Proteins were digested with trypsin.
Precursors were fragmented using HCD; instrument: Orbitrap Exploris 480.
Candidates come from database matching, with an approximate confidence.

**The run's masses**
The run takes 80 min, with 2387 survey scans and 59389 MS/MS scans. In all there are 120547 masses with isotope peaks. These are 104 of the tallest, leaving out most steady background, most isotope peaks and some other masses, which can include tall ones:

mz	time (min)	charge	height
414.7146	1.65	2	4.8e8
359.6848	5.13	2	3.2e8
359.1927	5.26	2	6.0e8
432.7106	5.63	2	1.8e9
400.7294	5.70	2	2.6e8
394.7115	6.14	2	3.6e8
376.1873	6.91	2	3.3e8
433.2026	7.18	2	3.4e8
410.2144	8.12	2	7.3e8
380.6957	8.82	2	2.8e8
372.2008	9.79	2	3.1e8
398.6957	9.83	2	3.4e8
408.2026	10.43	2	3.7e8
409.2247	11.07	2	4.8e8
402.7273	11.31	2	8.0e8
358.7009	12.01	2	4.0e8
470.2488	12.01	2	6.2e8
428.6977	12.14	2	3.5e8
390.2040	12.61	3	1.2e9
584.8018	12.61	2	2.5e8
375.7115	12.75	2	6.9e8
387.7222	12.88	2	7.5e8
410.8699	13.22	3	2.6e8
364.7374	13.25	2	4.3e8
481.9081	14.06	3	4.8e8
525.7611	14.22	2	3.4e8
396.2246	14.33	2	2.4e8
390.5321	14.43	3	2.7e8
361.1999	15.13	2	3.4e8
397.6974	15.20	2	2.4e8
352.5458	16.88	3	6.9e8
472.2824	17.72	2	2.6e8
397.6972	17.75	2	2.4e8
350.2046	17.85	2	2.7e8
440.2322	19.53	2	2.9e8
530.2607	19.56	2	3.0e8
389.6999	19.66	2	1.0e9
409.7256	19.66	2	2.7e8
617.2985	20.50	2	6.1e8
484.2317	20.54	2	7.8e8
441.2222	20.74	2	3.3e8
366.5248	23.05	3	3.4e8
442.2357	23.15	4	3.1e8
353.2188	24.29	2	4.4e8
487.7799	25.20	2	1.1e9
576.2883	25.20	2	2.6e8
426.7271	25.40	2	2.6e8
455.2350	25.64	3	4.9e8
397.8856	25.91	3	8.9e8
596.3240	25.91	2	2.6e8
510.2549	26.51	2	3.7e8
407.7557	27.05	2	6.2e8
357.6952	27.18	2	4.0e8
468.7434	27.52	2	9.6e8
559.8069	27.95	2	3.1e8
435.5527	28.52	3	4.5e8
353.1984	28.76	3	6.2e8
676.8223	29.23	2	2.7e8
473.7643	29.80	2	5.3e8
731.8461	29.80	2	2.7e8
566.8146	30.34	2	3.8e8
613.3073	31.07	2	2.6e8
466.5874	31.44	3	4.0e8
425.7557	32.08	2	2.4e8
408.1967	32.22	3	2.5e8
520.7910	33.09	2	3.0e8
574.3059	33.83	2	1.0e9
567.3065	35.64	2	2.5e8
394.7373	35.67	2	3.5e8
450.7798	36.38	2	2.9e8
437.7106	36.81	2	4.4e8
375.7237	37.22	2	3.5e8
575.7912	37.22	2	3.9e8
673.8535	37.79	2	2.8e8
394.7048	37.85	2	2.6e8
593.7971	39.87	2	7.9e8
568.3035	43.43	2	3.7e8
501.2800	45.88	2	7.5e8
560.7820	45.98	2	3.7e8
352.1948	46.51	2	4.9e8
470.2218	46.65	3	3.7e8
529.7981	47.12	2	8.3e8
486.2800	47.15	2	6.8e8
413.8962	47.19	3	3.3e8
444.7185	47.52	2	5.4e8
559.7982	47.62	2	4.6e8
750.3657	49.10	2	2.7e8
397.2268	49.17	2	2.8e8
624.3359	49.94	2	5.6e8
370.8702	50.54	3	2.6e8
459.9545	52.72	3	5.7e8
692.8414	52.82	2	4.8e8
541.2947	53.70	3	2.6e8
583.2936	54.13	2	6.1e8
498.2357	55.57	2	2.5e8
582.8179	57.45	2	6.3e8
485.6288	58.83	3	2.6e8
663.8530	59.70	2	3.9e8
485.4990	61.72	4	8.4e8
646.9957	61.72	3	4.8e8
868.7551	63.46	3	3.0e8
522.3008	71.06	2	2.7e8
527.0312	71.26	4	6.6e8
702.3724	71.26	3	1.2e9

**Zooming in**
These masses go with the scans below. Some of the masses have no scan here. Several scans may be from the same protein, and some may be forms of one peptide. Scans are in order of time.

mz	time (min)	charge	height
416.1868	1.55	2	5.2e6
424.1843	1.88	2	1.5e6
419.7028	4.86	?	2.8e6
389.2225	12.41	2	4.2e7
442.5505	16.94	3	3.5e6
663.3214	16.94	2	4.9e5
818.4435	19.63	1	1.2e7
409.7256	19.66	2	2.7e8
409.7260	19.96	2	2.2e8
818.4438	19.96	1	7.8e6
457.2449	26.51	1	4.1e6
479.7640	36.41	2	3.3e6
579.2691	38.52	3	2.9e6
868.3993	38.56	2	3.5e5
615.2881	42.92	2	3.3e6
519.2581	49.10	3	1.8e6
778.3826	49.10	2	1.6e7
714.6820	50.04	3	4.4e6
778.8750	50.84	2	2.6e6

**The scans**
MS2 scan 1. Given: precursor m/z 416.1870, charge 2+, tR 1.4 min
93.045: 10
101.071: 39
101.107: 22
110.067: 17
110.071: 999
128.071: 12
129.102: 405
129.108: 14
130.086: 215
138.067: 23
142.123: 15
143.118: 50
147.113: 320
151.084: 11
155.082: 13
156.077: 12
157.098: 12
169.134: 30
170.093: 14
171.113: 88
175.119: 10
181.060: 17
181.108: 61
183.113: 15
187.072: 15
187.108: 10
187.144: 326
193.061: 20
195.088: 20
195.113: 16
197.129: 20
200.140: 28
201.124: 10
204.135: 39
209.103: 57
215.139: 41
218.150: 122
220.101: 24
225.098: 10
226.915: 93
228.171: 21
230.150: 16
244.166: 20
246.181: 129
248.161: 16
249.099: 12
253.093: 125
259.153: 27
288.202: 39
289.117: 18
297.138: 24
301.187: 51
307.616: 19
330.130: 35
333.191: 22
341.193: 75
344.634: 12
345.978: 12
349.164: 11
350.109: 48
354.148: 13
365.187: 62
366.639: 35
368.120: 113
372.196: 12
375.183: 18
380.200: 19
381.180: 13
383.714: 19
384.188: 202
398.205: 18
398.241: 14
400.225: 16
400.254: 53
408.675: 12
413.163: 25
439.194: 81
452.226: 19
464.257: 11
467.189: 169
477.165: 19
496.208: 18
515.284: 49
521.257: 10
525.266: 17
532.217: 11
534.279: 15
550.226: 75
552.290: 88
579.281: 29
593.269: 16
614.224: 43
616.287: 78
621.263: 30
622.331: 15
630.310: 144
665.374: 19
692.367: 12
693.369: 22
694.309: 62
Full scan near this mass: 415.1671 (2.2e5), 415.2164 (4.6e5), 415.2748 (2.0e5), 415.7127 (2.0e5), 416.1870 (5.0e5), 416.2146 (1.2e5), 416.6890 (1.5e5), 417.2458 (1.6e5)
Explained peaks: 147.113 is y1 +K, 218.150 is y2 +A, 365.187 is y3 +M(ox), 464.257 is y4 +V, 579.281 is y5 +D, 694.309 is y6 +D, 253.093 is b2 +HD, 368.120 is b3 +D, 467.189 is b4 +V, 614.224 is b5 +M(ox), 307.616 is b5 2+, 129.102 is y1-H2O, 130.086 is y1-NH3, 200.140 is y2-H2O, 201.124 is y2-NH3, 301.187 is y3-CH4SO, 400.254 is y4-CH4SO, 515.284 is y5-CH4SO, 630.310 is y6-CH4SO, 350.109 is b3-H2O, 550.226 is b5-CH4SO, 621.263 is b6-CH4SO, 225.098 is a2, 439.194 is a4, 384.188 is prec-CH4SO 2+, 330.130 is int(DDV), 477.165 is int(DDVM(ox)), 101.107 is K immonium, 110.071 is H immonium
Call: HDDVM(ox)AK
Reliability: 99%

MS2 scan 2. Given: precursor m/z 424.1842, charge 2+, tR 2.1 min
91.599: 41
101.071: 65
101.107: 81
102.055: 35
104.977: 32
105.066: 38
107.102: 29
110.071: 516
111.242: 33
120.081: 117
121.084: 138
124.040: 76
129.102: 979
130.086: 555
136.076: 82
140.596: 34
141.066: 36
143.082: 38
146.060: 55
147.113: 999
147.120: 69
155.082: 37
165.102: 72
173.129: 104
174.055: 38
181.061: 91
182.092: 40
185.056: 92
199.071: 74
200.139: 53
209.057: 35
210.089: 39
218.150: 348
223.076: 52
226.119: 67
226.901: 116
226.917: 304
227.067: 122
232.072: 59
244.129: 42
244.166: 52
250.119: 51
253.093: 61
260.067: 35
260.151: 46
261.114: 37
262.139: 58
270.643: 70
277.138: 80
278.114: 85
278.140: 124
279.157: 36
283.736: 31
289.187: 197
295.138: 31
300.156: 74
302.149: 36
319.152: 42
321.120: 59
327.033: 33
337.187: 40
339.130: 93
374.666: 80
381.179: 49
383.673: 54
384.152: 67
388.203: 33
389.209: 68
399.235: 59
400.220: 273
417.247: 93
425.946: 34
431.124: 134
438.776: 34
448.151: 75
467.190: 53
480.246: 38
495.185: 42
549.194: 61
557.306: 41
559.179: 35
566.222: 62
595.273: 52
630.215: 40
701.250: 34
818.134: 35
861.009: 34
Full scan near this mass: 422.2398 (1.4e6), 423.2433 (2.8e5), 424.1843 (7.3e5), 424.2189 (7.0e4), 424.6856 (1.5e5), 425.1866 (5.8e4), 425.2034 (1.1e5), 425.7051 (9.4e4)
Against scan 1, the neutral mass is about 15.99 Da heavier. The peaks in common include that scan's b2, b4, y1 and y2. Moved by the same mass: that scan's b5 to 630.215, y3 to 381.179, y4 to 480.246, y5 to 595.273.
Explained peaks: 147.113 is y1 +K, 218.150 is y2 +A, 381.179 is y3 +M(diox), 480.246 is y4 +V, 595.273 is y5 +D, 253.093 is b2 +HD, 467.190 is b4 +DV, 630.215 is b5 +M(diox), 701.250 is b6 +A, 129.102 is y1-H2O, 130.086 is y1-NH3, 200.139 is y2-H2O, 101.107 is K immonium, 110.071 is H immonium
Call: HDDVM(diox)AK
Reliability: 90%

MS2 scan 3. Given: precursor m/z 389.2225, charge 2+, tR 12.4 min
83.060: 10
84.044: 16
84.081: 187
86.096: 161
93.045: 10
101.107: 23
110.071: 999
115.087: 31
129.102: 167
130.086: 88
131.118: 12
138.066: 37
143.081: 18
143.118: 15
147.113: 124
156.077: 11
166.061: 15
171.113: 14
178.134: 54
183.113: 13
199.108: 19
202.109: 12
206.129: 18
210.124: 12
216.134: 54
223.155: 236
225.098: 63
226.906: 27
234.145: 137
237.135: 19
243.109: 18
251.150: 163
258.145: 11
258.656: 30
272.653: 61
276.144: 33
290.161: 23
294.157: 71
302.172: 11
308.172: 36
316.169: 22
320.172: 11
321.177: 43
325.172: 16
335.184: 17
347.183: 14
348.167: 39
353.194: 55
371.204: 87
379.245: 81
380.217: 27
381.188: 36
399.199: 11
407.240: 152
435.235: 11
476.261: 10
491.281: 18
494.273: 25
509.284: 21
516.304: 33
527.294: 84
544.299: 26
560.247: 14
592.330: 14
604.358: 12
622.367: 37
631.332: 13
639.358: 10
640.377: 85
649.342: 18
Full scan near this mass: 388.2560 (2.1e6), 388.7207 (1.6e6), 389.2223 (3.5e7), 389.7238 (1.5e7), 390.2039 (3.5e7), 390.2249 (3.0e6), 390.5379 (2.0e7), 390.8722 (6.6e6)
Explained peaks: 147.113 is y1 +K, 234.145 is y2 +S, 371.204 is y3 +H, 527.294 is y5 +GV, 640.377 is y6 +L, 251.150 is b2 +HL, 308.172 is b3 +G, 407.240 is b4 +V, 544.299 is b5 +H, 272.653 is b5 2+, 631.332 is b6 +S, 316.169 is b6 2+, 129.102 is y1-H2O, 130.086 is y1-NH3, 216.134 is y2-H2O, 353.194 is y3-H2O, 509.284 is y5-H2O, 622.367 is y6-H2O, 290.161 is b3-H2O, 223.155 is a2, 379.245 is a4, 516.304 is a5, 380.217 is prec-H2O 2+, 143.118 is int(LG-CO), 171.113 is int(LG), 225.098 is int(HS), 237.135 is int(VH), 294.157 is int(GVH), 381.188 is int(GVHS), 84.081 is K-NH3 immonium, 86.096 is L/I immonium, 101.107 is K immonium, 110.071 is H immonium
Call: HLGVHSK
Reliability: 99%

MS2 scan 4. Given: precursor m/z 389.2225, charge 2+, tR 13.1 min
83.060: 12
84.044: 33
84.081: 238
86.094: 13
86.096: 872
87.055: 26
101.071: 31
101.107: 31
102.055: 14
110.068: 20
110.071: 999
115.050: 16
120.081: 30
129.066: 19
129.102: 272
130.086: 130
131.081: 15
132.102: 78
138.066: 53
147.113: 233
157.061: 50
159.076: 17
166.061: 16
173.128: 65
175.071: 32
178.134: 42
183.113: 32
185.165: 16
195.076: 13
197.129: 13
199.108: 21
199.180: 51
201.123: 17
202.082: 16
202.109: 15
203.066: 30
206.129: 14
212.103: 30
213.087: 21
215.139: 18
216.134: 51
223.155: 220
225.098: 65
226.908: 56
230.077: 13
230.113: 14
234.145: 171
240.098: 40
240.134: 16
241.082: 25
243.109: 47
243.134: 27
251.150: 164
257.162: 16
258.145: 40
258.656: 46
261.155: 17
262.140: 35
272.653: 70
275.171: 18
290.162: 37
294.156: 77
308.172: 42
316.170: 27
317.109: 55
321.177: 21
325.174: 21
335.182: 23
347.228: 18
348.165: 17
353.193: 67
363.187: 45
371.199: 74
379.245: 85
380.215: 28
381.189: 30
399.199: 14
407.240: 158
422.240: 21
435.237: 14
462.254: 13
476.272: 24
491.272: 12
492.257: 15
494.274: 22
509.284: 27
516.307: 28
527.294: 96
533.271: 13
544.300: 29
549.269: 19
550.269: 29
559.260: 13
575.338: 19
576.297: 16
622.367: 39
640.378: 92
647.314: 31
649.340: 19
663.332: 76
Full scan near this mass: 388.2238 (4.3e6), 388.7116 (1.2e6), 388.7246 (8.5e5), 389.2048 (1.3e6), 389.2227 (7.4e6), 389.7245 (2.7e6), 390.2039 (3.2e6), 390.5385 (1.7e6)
Same precursor as scan 3. Recurring here: that scan's b4, b5, b5 2+, b6 2+, y1, y2, y5 and y6.
Explained peaks: 147.113 is y1 +K, 234.145 is y2 +S, 527.294 is y5 +GVH, 640.378 is y6 +L, 251.150 is b2 +HL, 308.172 is b3 +G, 407.240 is b4 +V, 544.300 is b5 +H, 272.653 is b5 2+, 316.170 is b6 2+ +S, 129.102 is y1-H2O, 130.086 is y1-NH3, 216.134 is y2-H2O, 353.193 is y3-H2O, 509.284 is y5-H2O, 622.367 is y6-H2O, 290.162 is b3-H2O, 223.155 is a2, 379.245 is a4, 516.307 is a5, 380.215 is prec-H2O 2+, 225.098 is int(HS), 294.156 is int(GVH), 381.189 is int(GVHS), 84.081 is K-NH3 immonium, 86.096 is L/I immonium, 101.107 is K immonium, 110.071 is H immonium
Call: HLGVHSK
Reliability: 98%

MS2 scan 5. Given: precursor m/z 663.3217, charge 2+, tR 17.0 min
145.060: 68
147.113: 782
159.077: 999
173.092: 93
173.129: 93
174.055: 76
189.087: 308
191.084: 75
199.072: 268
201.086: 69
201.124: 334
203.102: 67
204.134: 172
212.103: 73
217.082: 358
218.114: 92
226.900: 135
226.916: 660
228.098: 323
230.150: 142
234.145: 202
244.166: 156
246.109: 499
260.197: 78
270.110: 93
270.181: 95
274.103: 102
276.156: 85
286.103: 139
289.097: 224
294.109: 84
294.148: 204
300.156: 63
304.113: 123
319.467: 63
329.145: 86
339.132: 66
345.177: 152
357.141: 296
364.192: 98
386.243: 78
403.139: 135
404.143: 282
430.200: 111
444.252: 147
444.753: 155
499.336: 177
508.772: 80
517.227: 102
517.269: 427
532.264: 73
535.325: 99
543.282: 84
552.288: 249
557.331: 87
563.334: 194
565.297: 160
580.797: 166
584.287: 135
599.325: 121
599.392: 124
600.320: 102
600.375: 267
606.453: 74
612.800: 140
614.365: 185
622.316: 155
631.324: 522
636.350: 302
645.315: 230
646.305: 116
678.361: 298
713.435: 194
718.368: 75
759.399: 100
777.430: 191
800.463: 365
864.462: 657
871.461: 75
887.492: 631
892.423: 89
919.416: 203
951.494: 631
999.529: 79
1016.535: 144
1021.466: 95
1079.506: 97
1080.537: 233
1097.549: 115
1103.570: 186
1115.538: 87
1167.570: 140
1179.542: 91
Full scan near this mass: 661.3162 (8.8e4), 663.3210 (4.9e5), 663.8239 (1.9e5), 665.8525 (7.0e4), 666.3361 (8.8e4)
Explained peaks: 147.113 is y1 +K, 294.148 is y2 +M(ox), 563.334 is y4 +RL, 678.361 is y5 +D, 777.430 is y6 +V, 864.462 is y7 +S, 951.494 is y8 +S, 1080.537 is y9 +E, 1167.570 is y10 +S, 584.287 is y10 2+, 612.800 is y11 2+ +G, 159.077 is b2 +TG, 246.109 is b3 +S, 919.416 is b9, 1179.542 is b11 +LM(ox), 230.150 is y2-CH4SO, 499.336 is y4-CH4SO, 614.365 is y5-CH4SO, 713.435 is y6-CH4SO, 800.463 is y7-CH4SO, 887.492 is y8-CH4SO, 1016.535 is y9-CH4SO, 532.264 is y9-NH3 2+, 1103.570 is y10-CH4SO, 552.288 is y10-CH4SO 2+, 580.797 is y11-CH4SO 2+, 228.098 is b3-H2O, 357.141 is b4-H2O, 1115.538 is b11-CH4SO, 218.114 is a3, 631.324 is prec-CH4SO 2+, 274.103 is int(GSE), 286.103 is int(SES-H2O), 304.113 is int(SES)
Call: TGSESSVDRLM(ox)K
Reliability: 99%

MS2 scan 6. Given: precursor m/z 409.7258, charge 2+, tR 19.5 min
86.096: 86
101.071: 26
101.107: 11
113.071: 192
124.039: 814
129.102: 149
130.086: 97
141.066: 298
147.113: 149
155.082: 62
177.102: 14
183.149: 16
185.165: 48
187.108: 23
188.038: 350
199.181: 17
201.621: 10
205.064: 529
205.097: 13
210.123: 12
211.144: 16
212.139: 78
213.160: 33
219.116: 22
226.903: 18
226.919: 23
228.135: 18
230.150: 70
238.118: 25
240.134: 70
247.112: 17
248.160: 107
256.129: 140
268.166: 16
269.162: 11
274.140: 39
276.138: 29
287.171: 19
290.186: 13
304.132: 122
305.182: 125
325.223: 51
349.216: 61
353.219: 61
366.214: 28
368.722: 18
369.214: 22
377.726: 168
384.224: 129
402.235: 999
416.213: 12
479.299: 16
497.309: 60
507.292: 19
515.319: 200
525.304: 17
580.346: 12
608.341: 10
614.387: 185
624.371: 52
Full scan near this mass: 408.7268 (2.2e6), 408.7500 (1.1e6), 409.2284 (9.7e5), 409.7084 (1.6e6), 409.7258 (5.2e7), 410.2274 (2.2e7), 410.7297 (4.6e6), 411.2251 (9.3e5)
Explained peaks: 147.113 is y1 +K, 248.160 is y2 +T, 305.182 is y3 +G, 402.235 is y4 +P, 201.621 is y4 2+, 515.319 is y5 +L, 614.387 is y6 +V, 205.064 is b2 +GM(ox), 304.132 is b3 +V, 129.102 is y1-H2O, 130.086 is y1-NH3, 230.150 is y2-H2O, 287.171 is y3-H2O, 384.224 is y4-H2O, 497.309 is y5-H2O, 141.066 is b2-CH4SO, 240.134 is b3-CH4SO, 353.219 is b4-CH4SO, 507.292 is b6-CH4SO, 608.341 is b7-CH4SO, 276.138 is a3, 377.726 is prec-CH4SO 2+, 155.082 is int(PG), 183.149 is int(LP-CO), 185.165 is int(VL-CO), 211.144 is int(LP), 213.160 is int(VL), 219.116 is int(M(ox)V-CO), 238.118 is int(PGT-H2O), 247.112 is int(M(ox)V), 256.129 is int(PGT), 268.166 is int(LPG), 369.214 is int(LPGT), 86.096 is L/I immonium, 101.107 is K immonium
Call: GM(ox)VLPGTK
Reliability: 99%

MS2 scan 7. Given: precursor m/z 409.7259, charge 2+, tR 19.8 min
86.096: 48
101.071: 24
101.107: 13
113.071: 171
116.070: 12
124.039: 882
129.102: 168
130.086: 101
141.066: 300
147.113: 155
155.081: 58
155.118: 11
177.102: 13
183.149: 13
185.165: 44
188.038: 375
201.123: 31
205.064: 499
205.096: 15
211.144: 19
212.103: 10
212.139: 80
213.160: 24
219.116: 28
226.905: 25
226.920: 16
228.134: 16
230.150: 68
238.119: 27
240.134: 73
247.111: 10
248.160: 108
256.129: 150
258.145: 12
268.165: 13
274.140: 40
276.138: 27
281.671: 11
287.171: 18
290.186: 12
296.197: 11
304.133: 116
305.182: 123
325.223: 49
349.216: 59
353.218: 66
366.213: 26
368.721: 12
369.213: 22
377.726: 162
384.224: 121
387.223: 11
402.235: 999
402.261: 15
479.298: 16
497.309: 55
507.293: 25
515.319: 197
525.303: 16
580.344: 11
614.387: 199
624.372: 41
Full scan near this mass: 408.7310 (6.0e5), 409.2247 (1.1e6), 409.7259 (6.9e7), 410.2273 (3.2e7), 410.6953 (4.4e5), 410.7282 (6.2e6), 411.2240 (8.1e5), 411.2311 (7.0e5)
The same precursor as scan 6 and at about the same time. Shared peaks include that scan's b2, b3, y1, y2, y3, y4, y5 and y6.
Explained peaks: 147.113 is y1 +K, 248.160 is y2 +T, 305.182 is y3 +G, 402.235 is y4 +P, 515.319 is y5 +L, 614.387 is y6 +V, 205.064 is b2 +GM(ox), 304.133 is b3 +V, 129.102 is y1-H2O, 130.086 is y1-NH3, 230.150 is y2-H2O, 287.171 is y3-H2O, 384.224 is y4-H2O, 497.309 is y5-H2O, 141.066 is b2-CH4SO, 240.134 is b3-CH4SO, 353.218 is b4-CH4SO, 507.293 is b6-CH4SO, 276.138 is a3, 377.726 is prec-CH4SO 2+, 155.081 is int(PG), 183.149 is int(LP-CO), 185.165 is int(VL-CO), 211.144 is int(LP), 213.160 is int(VL), 219.116 is int(M(ox)V-CO), 238.119 is int(PGT-H2O), 247.111 is int(M(ox)V), 256.129 is int(PGT), 268.165 is int(LPG), 369.213 is int(LPGT), 86.096 is L/I immonium, 101.107 is K immonium
Call: GM(ox)VLPGTK
Reliability: 99%

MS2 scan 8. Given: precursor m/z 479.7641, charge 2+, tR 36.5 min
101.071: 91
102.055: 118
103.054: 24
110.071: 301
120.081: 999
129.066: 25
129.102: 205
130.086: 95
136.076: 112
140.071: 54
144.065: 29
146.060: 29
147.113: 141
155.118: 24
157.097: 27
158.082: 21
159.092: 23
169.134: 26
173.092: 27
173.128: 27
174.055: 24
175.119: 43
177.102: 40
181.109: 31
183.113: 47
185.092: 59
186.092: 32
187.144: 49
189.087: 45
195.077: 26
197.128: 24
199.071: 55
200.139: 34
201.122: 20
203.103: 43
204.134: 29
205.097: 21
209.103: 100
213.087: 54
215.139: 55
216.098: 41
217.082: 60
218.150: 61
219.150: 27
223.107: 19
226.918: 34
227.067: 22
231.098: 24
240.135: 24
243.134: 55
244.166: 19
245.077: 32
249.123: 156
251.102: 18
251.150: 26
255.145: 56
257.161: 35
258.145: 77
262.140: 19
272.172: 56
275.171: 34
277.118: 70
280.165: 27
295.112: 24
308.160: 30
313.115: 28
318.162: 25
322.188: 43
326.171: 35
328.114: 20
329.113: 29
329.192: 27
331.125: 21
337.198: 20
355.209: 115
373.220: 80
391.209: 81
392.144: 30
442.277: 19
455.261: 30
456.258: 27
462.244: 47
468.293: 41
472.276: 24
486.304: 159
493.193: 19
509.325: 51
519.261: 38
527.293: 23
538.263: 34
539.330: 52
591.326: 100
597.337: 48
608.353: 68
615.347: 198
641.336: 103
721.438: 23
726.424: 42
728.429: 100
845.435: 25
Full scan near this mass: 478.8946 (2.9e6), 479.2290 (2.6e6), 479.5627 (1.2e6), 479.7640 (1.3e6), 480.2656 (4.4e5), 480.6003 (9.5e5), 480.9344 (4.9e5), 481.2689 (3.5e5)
Explained peaks: 175.119 is y1 +R, 272.172 is y2 +P, 373.220 is y3 +T, 486.304 is y4 +I, 615.347 is y5 +E, 728.429 is y6 +L, 231.098 is b2 +TE, 255.145 is y2-NH3, 355.209 is y3-H2O, 468.293 is y4-H2O, 597.337 is y5-H2O, 213.087 is b2-H2O, 326.171 is b3-H2O, 203.103 is a2, 102.055 is E immonium
Call: TELEITPR
Reliability: 95%

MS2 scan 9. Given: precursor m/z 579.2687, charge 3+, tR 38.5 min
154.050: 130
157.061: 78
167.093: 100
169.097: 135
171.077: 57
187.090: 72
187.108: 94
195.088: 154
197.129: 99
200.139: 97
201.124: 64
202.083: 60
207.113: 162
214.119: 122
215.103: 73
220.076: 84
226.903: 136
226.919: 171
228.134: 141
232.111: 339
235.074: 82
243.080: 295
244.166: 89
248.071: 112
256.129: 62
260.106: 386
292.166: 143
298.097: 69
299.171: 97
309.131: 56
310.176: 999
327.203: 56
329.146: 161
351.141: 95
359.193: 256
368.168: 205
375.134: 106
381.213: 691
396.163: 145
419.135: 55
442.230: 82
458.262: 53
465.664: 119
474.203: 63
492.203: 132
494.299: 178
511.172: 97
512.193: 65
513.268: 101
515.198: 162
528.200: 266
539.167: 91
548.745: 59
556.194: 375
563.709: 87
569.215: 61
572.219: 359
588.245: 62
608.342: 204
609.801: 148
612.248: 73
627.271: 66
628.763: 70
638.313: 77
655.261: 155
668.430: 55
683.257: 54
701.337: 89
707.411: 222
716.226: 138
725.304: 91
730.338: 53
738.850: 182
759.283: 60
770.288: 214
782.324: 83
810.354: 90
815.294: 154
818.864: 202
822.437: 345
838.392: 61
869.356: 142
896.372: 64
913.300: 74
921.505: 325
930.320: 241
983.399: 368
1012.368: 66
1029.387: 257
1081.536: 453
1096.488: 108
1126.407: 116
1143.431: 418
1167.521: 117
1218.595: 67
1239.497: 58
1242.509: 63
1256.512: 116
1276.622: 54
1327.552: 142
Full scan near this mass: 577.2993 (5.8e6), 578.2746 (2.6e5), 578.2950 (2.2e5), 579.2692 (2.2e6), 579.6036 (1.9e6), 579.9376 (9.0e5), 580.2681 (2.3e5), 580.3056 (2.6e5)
Explained peaks: 310.176 is y2 +YK, 381.213 is y3 +A, 494.299 is y4 +I, 608.342 is y5 +N, 707.411 is y6 +V, 822.437 is y7 +D, 921.505 is y8 +V, 1081.536 is y9 +C(cam), 1218.595 is y10 +H, 609.801 is y10 2+, 638.313 is y11 2+ +G, 738.850 is y13 2+ +SN, 818.864 is y14 2+ +C(cam), 260.106 is b2 +VC(cam), 655.261 is b6, 815.294 is b7 +C(cam), 1029.387 is b9 +VD, 515.198 is b9 2+, 1242.509 is b11 +VN, 292.166 is y2-H2O, 730.338 is y13-NH3 2+, 810.354 is y14-NH3 2+, 1012.368 is b9-NH3, 232.111 is a2, 627.271 is a6, 299.171 is int(NIA), 309.131 is int(NGH), 327.203 is int(VNI), 329.146 is int(DVN), 375.134 is int(C(cam)VD), 396.163 is int(SNGH), 419.135 is int(C(cam)SNG), 442.230 is int(DVNI), 474.203 is int(C(cam)VDV), 512.193 is int(HC(cam)VD)
Call: VC(cam)SNGHC(cam)VDVNIAYK
Reliability: 99%

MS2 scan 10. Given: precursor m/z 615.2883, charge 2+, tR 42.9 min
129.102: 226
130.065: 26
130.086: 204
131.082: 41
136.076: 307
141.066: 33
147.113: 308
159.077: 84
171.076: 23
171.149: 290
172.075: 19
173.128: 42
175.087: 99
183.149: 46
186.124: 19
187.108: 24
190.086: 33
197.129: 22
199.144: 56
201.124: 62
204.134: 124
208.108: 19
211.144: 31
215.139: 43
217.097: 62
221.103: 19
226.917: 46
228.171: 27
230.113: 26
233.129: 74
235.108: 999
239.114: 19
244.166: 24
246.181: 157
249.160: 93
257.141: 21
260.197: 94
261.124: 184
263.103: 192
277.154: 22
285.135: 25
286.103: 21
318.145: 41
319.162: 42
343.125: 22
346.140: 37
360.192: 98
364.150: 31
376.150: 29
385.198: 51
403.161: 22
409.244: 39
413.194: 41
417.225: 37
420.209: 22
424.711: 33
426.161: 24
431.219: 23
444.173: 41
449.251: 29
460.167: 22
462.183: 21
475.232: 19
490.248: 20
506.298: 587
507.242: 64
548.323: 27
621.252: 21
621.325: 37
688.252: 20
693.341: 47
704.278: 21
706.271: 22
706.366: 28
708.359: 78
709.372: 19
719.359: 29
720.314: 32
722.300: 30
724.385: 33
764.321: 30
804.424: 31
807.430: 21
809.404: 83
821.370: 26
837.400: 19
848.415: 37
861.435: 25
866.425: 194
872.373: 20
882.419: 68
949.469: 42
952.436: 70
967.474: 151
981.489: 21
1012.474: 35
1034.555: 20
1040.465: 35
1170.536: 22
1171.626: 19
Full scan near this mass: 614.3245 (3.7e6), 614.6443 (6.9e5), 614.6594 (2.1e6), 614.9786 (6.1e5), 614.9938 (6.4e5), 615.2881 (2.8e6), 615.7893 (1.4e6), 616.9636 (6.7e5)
Explained peaks: 147.113 is y1 +K, 246.181 is y2 +V, 409.244 is y3 +Y, 506.298 is y4 +P, 621.325 is y5 +D, 708.359 is y6 +S, 809.404 is y7 +T, 866.425 is y8 +G, 967.474 is y9 +T, 263.103 is b2 +DF, 364.150 is b3 +T, 129.102 is y1-H2O, 130.086 is y1-NH3, 228.171 is y2-H2O, 848.415 is y8-H2O, 424.711 is y8-H2O 2+, 949.469 is y9-H2O, 475.232 is y9-H2O 2+, 346.140 is b3-H2O, 403.161 is b4-H2O, 706.271 is b7-H2O, 235.108 is a2, 131.082 is int(TG-CO), 141.066 is int(TG-H2O), 159.077 is int(TG), 233.129 is int(PY-CO), 261.124 is int(PY), 360.192 is int(PYV), 376.150 is int(DPY), 136.076 is Y immonium
Call: DFTGTSDPYVK
Reliability: 99%

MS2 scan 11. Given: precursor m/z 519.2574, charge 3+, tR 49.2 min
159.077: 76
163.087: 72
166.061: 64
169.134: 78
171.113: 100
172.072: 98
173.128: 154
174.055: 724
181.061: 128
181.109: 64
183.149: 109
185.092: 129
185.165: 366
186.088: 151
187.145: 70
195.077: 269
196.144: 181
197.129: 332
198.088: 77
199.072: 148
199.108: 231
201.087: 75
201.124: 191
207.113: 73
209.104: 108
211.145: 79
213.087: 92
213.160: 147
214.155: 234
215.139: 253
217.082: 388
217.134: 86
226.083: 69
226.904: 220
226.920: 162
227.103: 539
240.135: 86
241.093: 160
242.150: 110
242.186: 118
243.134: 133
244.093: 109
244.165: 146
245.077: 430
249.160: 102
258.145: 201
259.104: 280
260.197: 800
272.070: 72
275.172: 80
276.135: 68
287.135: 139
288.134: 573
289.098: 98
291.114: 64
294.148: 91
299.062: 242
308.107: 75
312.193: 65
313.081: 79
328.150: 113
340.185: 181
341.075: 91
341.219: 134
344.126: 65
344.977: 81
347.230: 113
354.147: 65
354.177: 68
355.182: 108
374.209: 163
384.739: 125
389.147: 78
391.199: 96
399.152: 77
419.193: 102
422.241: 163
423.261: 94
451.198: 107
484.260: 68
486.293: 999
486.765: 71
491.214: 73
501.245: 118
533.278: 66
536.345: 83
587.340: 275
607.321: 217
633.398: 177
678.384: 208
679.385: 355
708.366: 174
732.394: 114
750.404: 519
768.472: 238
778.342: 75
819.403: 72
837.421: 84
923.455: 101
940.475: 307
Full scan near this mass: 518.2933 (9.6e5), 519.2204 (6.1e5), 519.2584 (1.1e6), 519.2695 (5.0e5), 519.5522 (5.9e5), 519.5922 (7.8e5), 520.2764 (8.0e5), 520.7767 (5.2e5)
Explained peaks: 275.172 is y2 +QK, 422.241 is y3 +F, 607.321 is y5 +GQ, 708.366 is y6 +T, 213.160 is b2 +VI, 341.219 is b3 +Q, 501.245 is b4 +C(cam), 258.145 is y2-NH3, 533.278 is y4-NH3, 819.403 is y7-H2O, 185.165 is a2
Call: VIQC(cam)FAETGQFQK
Reliability: 90%

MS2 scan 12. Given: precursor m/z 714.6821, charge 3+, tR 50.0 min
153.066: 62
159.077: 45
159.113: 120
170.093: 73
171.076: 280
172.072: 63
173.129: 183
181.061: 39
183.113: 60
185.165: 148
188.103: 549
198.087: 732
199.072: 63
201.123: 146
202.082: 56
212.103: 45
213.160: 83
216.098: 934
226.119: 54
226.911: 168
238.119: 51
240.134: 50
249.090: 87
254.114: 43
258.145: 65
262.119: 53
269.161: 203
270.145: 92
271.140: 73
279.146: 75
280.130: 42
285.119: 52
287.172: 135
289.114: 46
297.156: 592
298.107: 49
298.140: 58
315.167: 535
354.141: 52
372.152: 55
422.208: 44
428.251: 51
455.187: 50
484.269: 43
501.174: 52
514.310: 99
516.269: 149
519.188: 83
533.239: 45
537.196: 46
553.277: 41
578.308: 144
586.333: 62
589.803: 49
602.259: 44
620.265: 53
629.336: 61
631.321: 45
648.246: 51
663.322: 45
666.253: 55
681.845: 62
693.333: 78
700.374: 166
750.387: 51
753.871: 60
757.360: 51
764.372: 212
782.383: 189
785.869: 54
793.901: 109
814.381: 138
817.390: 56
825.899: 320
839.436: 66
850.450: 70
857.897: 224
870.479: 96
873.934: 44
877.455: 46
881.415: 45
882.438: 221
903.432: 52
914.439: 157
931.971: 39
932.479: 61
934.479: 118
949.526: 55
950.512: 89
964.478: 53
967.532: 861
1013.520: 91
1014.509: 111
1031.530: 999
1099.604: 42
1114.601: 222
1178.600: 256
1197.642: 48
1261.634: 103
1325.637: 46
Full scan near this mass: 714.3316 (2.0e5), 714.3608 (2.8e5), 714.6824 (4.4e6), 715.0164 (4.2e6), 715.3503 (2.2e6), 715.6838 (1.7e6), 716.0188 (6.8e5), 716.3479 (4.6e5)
Explained peaks: 422.208 is y3 +M(ox)QK, 578.308 is y4 +R, 693.333 is y5 +D, 764.372 is y6 +A, 877.455 is y7 +I, 934.479 is y8 +G, 1031.530 is y9 +P, 516.269 is y9 2+, 1325.637 is y11 +MY, 663.322 is y11 2+, 757.360 is y13 2+ +ST, 785.869 is y14 2+ +G, 814.381 is y15 2+ +G, 857.897 is y16 2+ +S, 914.439 is y17 2+ +L, 216.098 is b2 +NT, 315.167 is b3 +V, 428.251 is b4 +L, 258.145 is y2-NH3, 514.310 is y4-CH4SO, 629.336 is y5-CH4SO, 700.374 is y6-CH4SO, 870.479 is y8-CH4SO, 967.532 is y9-CH4SO, 1013.520 is y9-H2O, 484.269 is y9-CH4SO 2+, 1261.634 is y11-CH4SO, 631.321 is y11-CH4SO 2+, 753.871 is y14-CH4SO 2+, 782.383 is y15-CH4SO 2+, 825.899 is y16-CH4SO 2+, 882.438 is y17-CH4SO 2+, 198.087 is b2-H2O, 199.072 is b2-NH3, 297.156 is b3-H2O, 298.140 is b3-NH3, 188.103 is a2, 287.172 is a3, 173.129 is int(TV-CO), 183.113 is int(TV-H2O), 185.165 is int(VL-CO), 201.123 is int(TV), 202.082 is int(SGG), 213.160 is int(VL), 289.114 is int(SGGS)
Call: NTVLSGGSTMYPGIADRM(ox)QK
Reliability: 99%

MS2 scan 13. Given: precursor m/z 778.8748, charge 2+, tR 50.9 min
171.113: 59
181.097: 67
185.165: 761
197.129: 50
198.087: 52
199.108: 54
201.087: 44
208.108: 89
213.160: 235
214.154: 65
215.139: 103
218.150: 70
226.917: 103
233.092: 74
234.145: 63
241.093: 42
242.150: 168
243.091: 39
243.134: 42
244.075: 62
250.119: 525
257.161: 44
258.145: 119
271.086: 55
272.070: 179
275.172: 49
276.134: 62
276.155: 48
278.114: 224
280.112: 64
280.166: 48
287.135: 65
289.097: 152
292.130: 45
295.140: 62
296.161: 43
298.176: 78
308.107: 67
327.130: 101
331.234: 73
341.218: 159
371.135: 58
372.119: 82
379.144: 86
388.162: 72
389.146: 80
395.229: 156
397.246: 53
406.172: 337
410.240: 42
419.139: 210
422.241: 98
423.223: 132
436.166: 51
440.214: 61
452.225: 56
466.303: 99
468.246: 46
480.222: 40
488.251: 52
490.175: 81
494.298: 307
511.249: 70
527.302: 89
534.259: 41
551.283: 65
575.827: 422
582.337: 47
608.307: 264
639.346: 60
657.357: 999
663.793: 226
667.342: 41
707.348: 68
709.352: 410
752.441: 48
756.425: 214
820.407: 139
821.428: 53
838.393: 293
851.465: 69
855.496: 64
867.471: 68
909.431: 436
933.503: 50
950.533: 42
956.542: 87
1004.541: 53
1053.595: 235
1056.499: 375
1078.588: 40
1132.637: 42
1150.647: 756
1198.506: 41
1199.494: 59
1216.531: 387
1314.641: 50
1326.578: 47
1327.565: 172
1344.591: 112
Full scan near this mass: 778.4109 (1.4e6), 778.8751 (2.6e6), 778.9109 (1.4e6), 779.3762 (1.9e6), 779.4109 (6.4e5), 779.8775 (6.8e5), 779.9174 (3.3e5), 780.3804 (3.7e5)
Relative to scan 11, the neutral mass is about 0.98 Da heavier. Shared peaks include that scan's b2 and b3. Shifted by that mass: scan 11's y2 to 276.155, y3 to 423.223, y5 to 608.307, y6 to 709.352.
Explained peaks: 276.155 is y2 +Q(deam)K, 423.223 is y3 +F, 551.283 is y4 +Q, 608.307 is y5 +G, 709.352 is y6 +T, 838.393 is y7 +E, 909.431 is y8 +A, 1056.499 is y9 +F, 1216.531 is y10 +C(cam), 1344.591 is y11 +Q, 213.160 is b2 +VI, 341.218 is b3 +Q, 258.145 is y2-H2O, 534.259 is y4-NH3, 1199.494 is y10-NH3, 1326.578 is y11-H2O, 1327.565 is y11-NH3, 663.793 is y11-H2O 2+, 185.165 is a2, 287.135 is int(TGQ), 379.144 is int(C(cam)FA), 436.166 is int(QC(cam)F)
Call: VIQC(cam)FAETGQFQ(deam)K
Reliability: 65%
Alternatives: VIQC(cam)FAETGQ(deam)FQK (confidence 30%)
The doubt is over which residue is modified.

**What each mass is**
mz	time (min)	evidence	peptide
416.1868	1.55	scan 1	HDDVM(ox)AK
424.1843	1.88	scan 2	HDDVM(diox)AK
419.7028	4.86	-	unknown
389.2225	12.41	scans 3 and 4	HLGVHSK
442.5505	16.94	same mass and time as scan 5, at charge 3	TGSESSVDRLM(ox)K
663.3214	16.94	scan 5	TGSESSVDRLM(ox)K
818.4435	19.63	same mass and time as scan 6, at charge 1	GM(ox)VLPGTK
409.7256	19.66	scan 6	GM(ox)VLPGTK
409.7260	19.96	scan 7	GM(ox)VLPGTK
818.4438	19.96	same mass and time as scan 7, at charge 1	GM(ox)VLPGTK
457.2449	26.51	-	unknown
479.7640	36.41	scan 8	TELEITPR
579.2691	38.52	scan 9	VC(cam)SNGHC(cam)VDVNIAYK
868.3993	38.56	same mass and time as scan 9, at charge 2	VC(cam)SNGHC(cam)VDVNIAYK
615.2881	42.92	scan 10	DFTGTSDPYVK
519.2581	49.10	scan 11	VIQC(cam)FAETGQFQK
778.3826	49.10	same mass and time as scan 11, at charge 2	VIQC(cam)FAETGQFQK
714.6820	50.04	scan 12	NTVLSGGSTMYPGIADRM(ox)QK
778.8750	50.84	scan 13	VIQC(cam)FAETGQFQ(deam)K (site uncertain)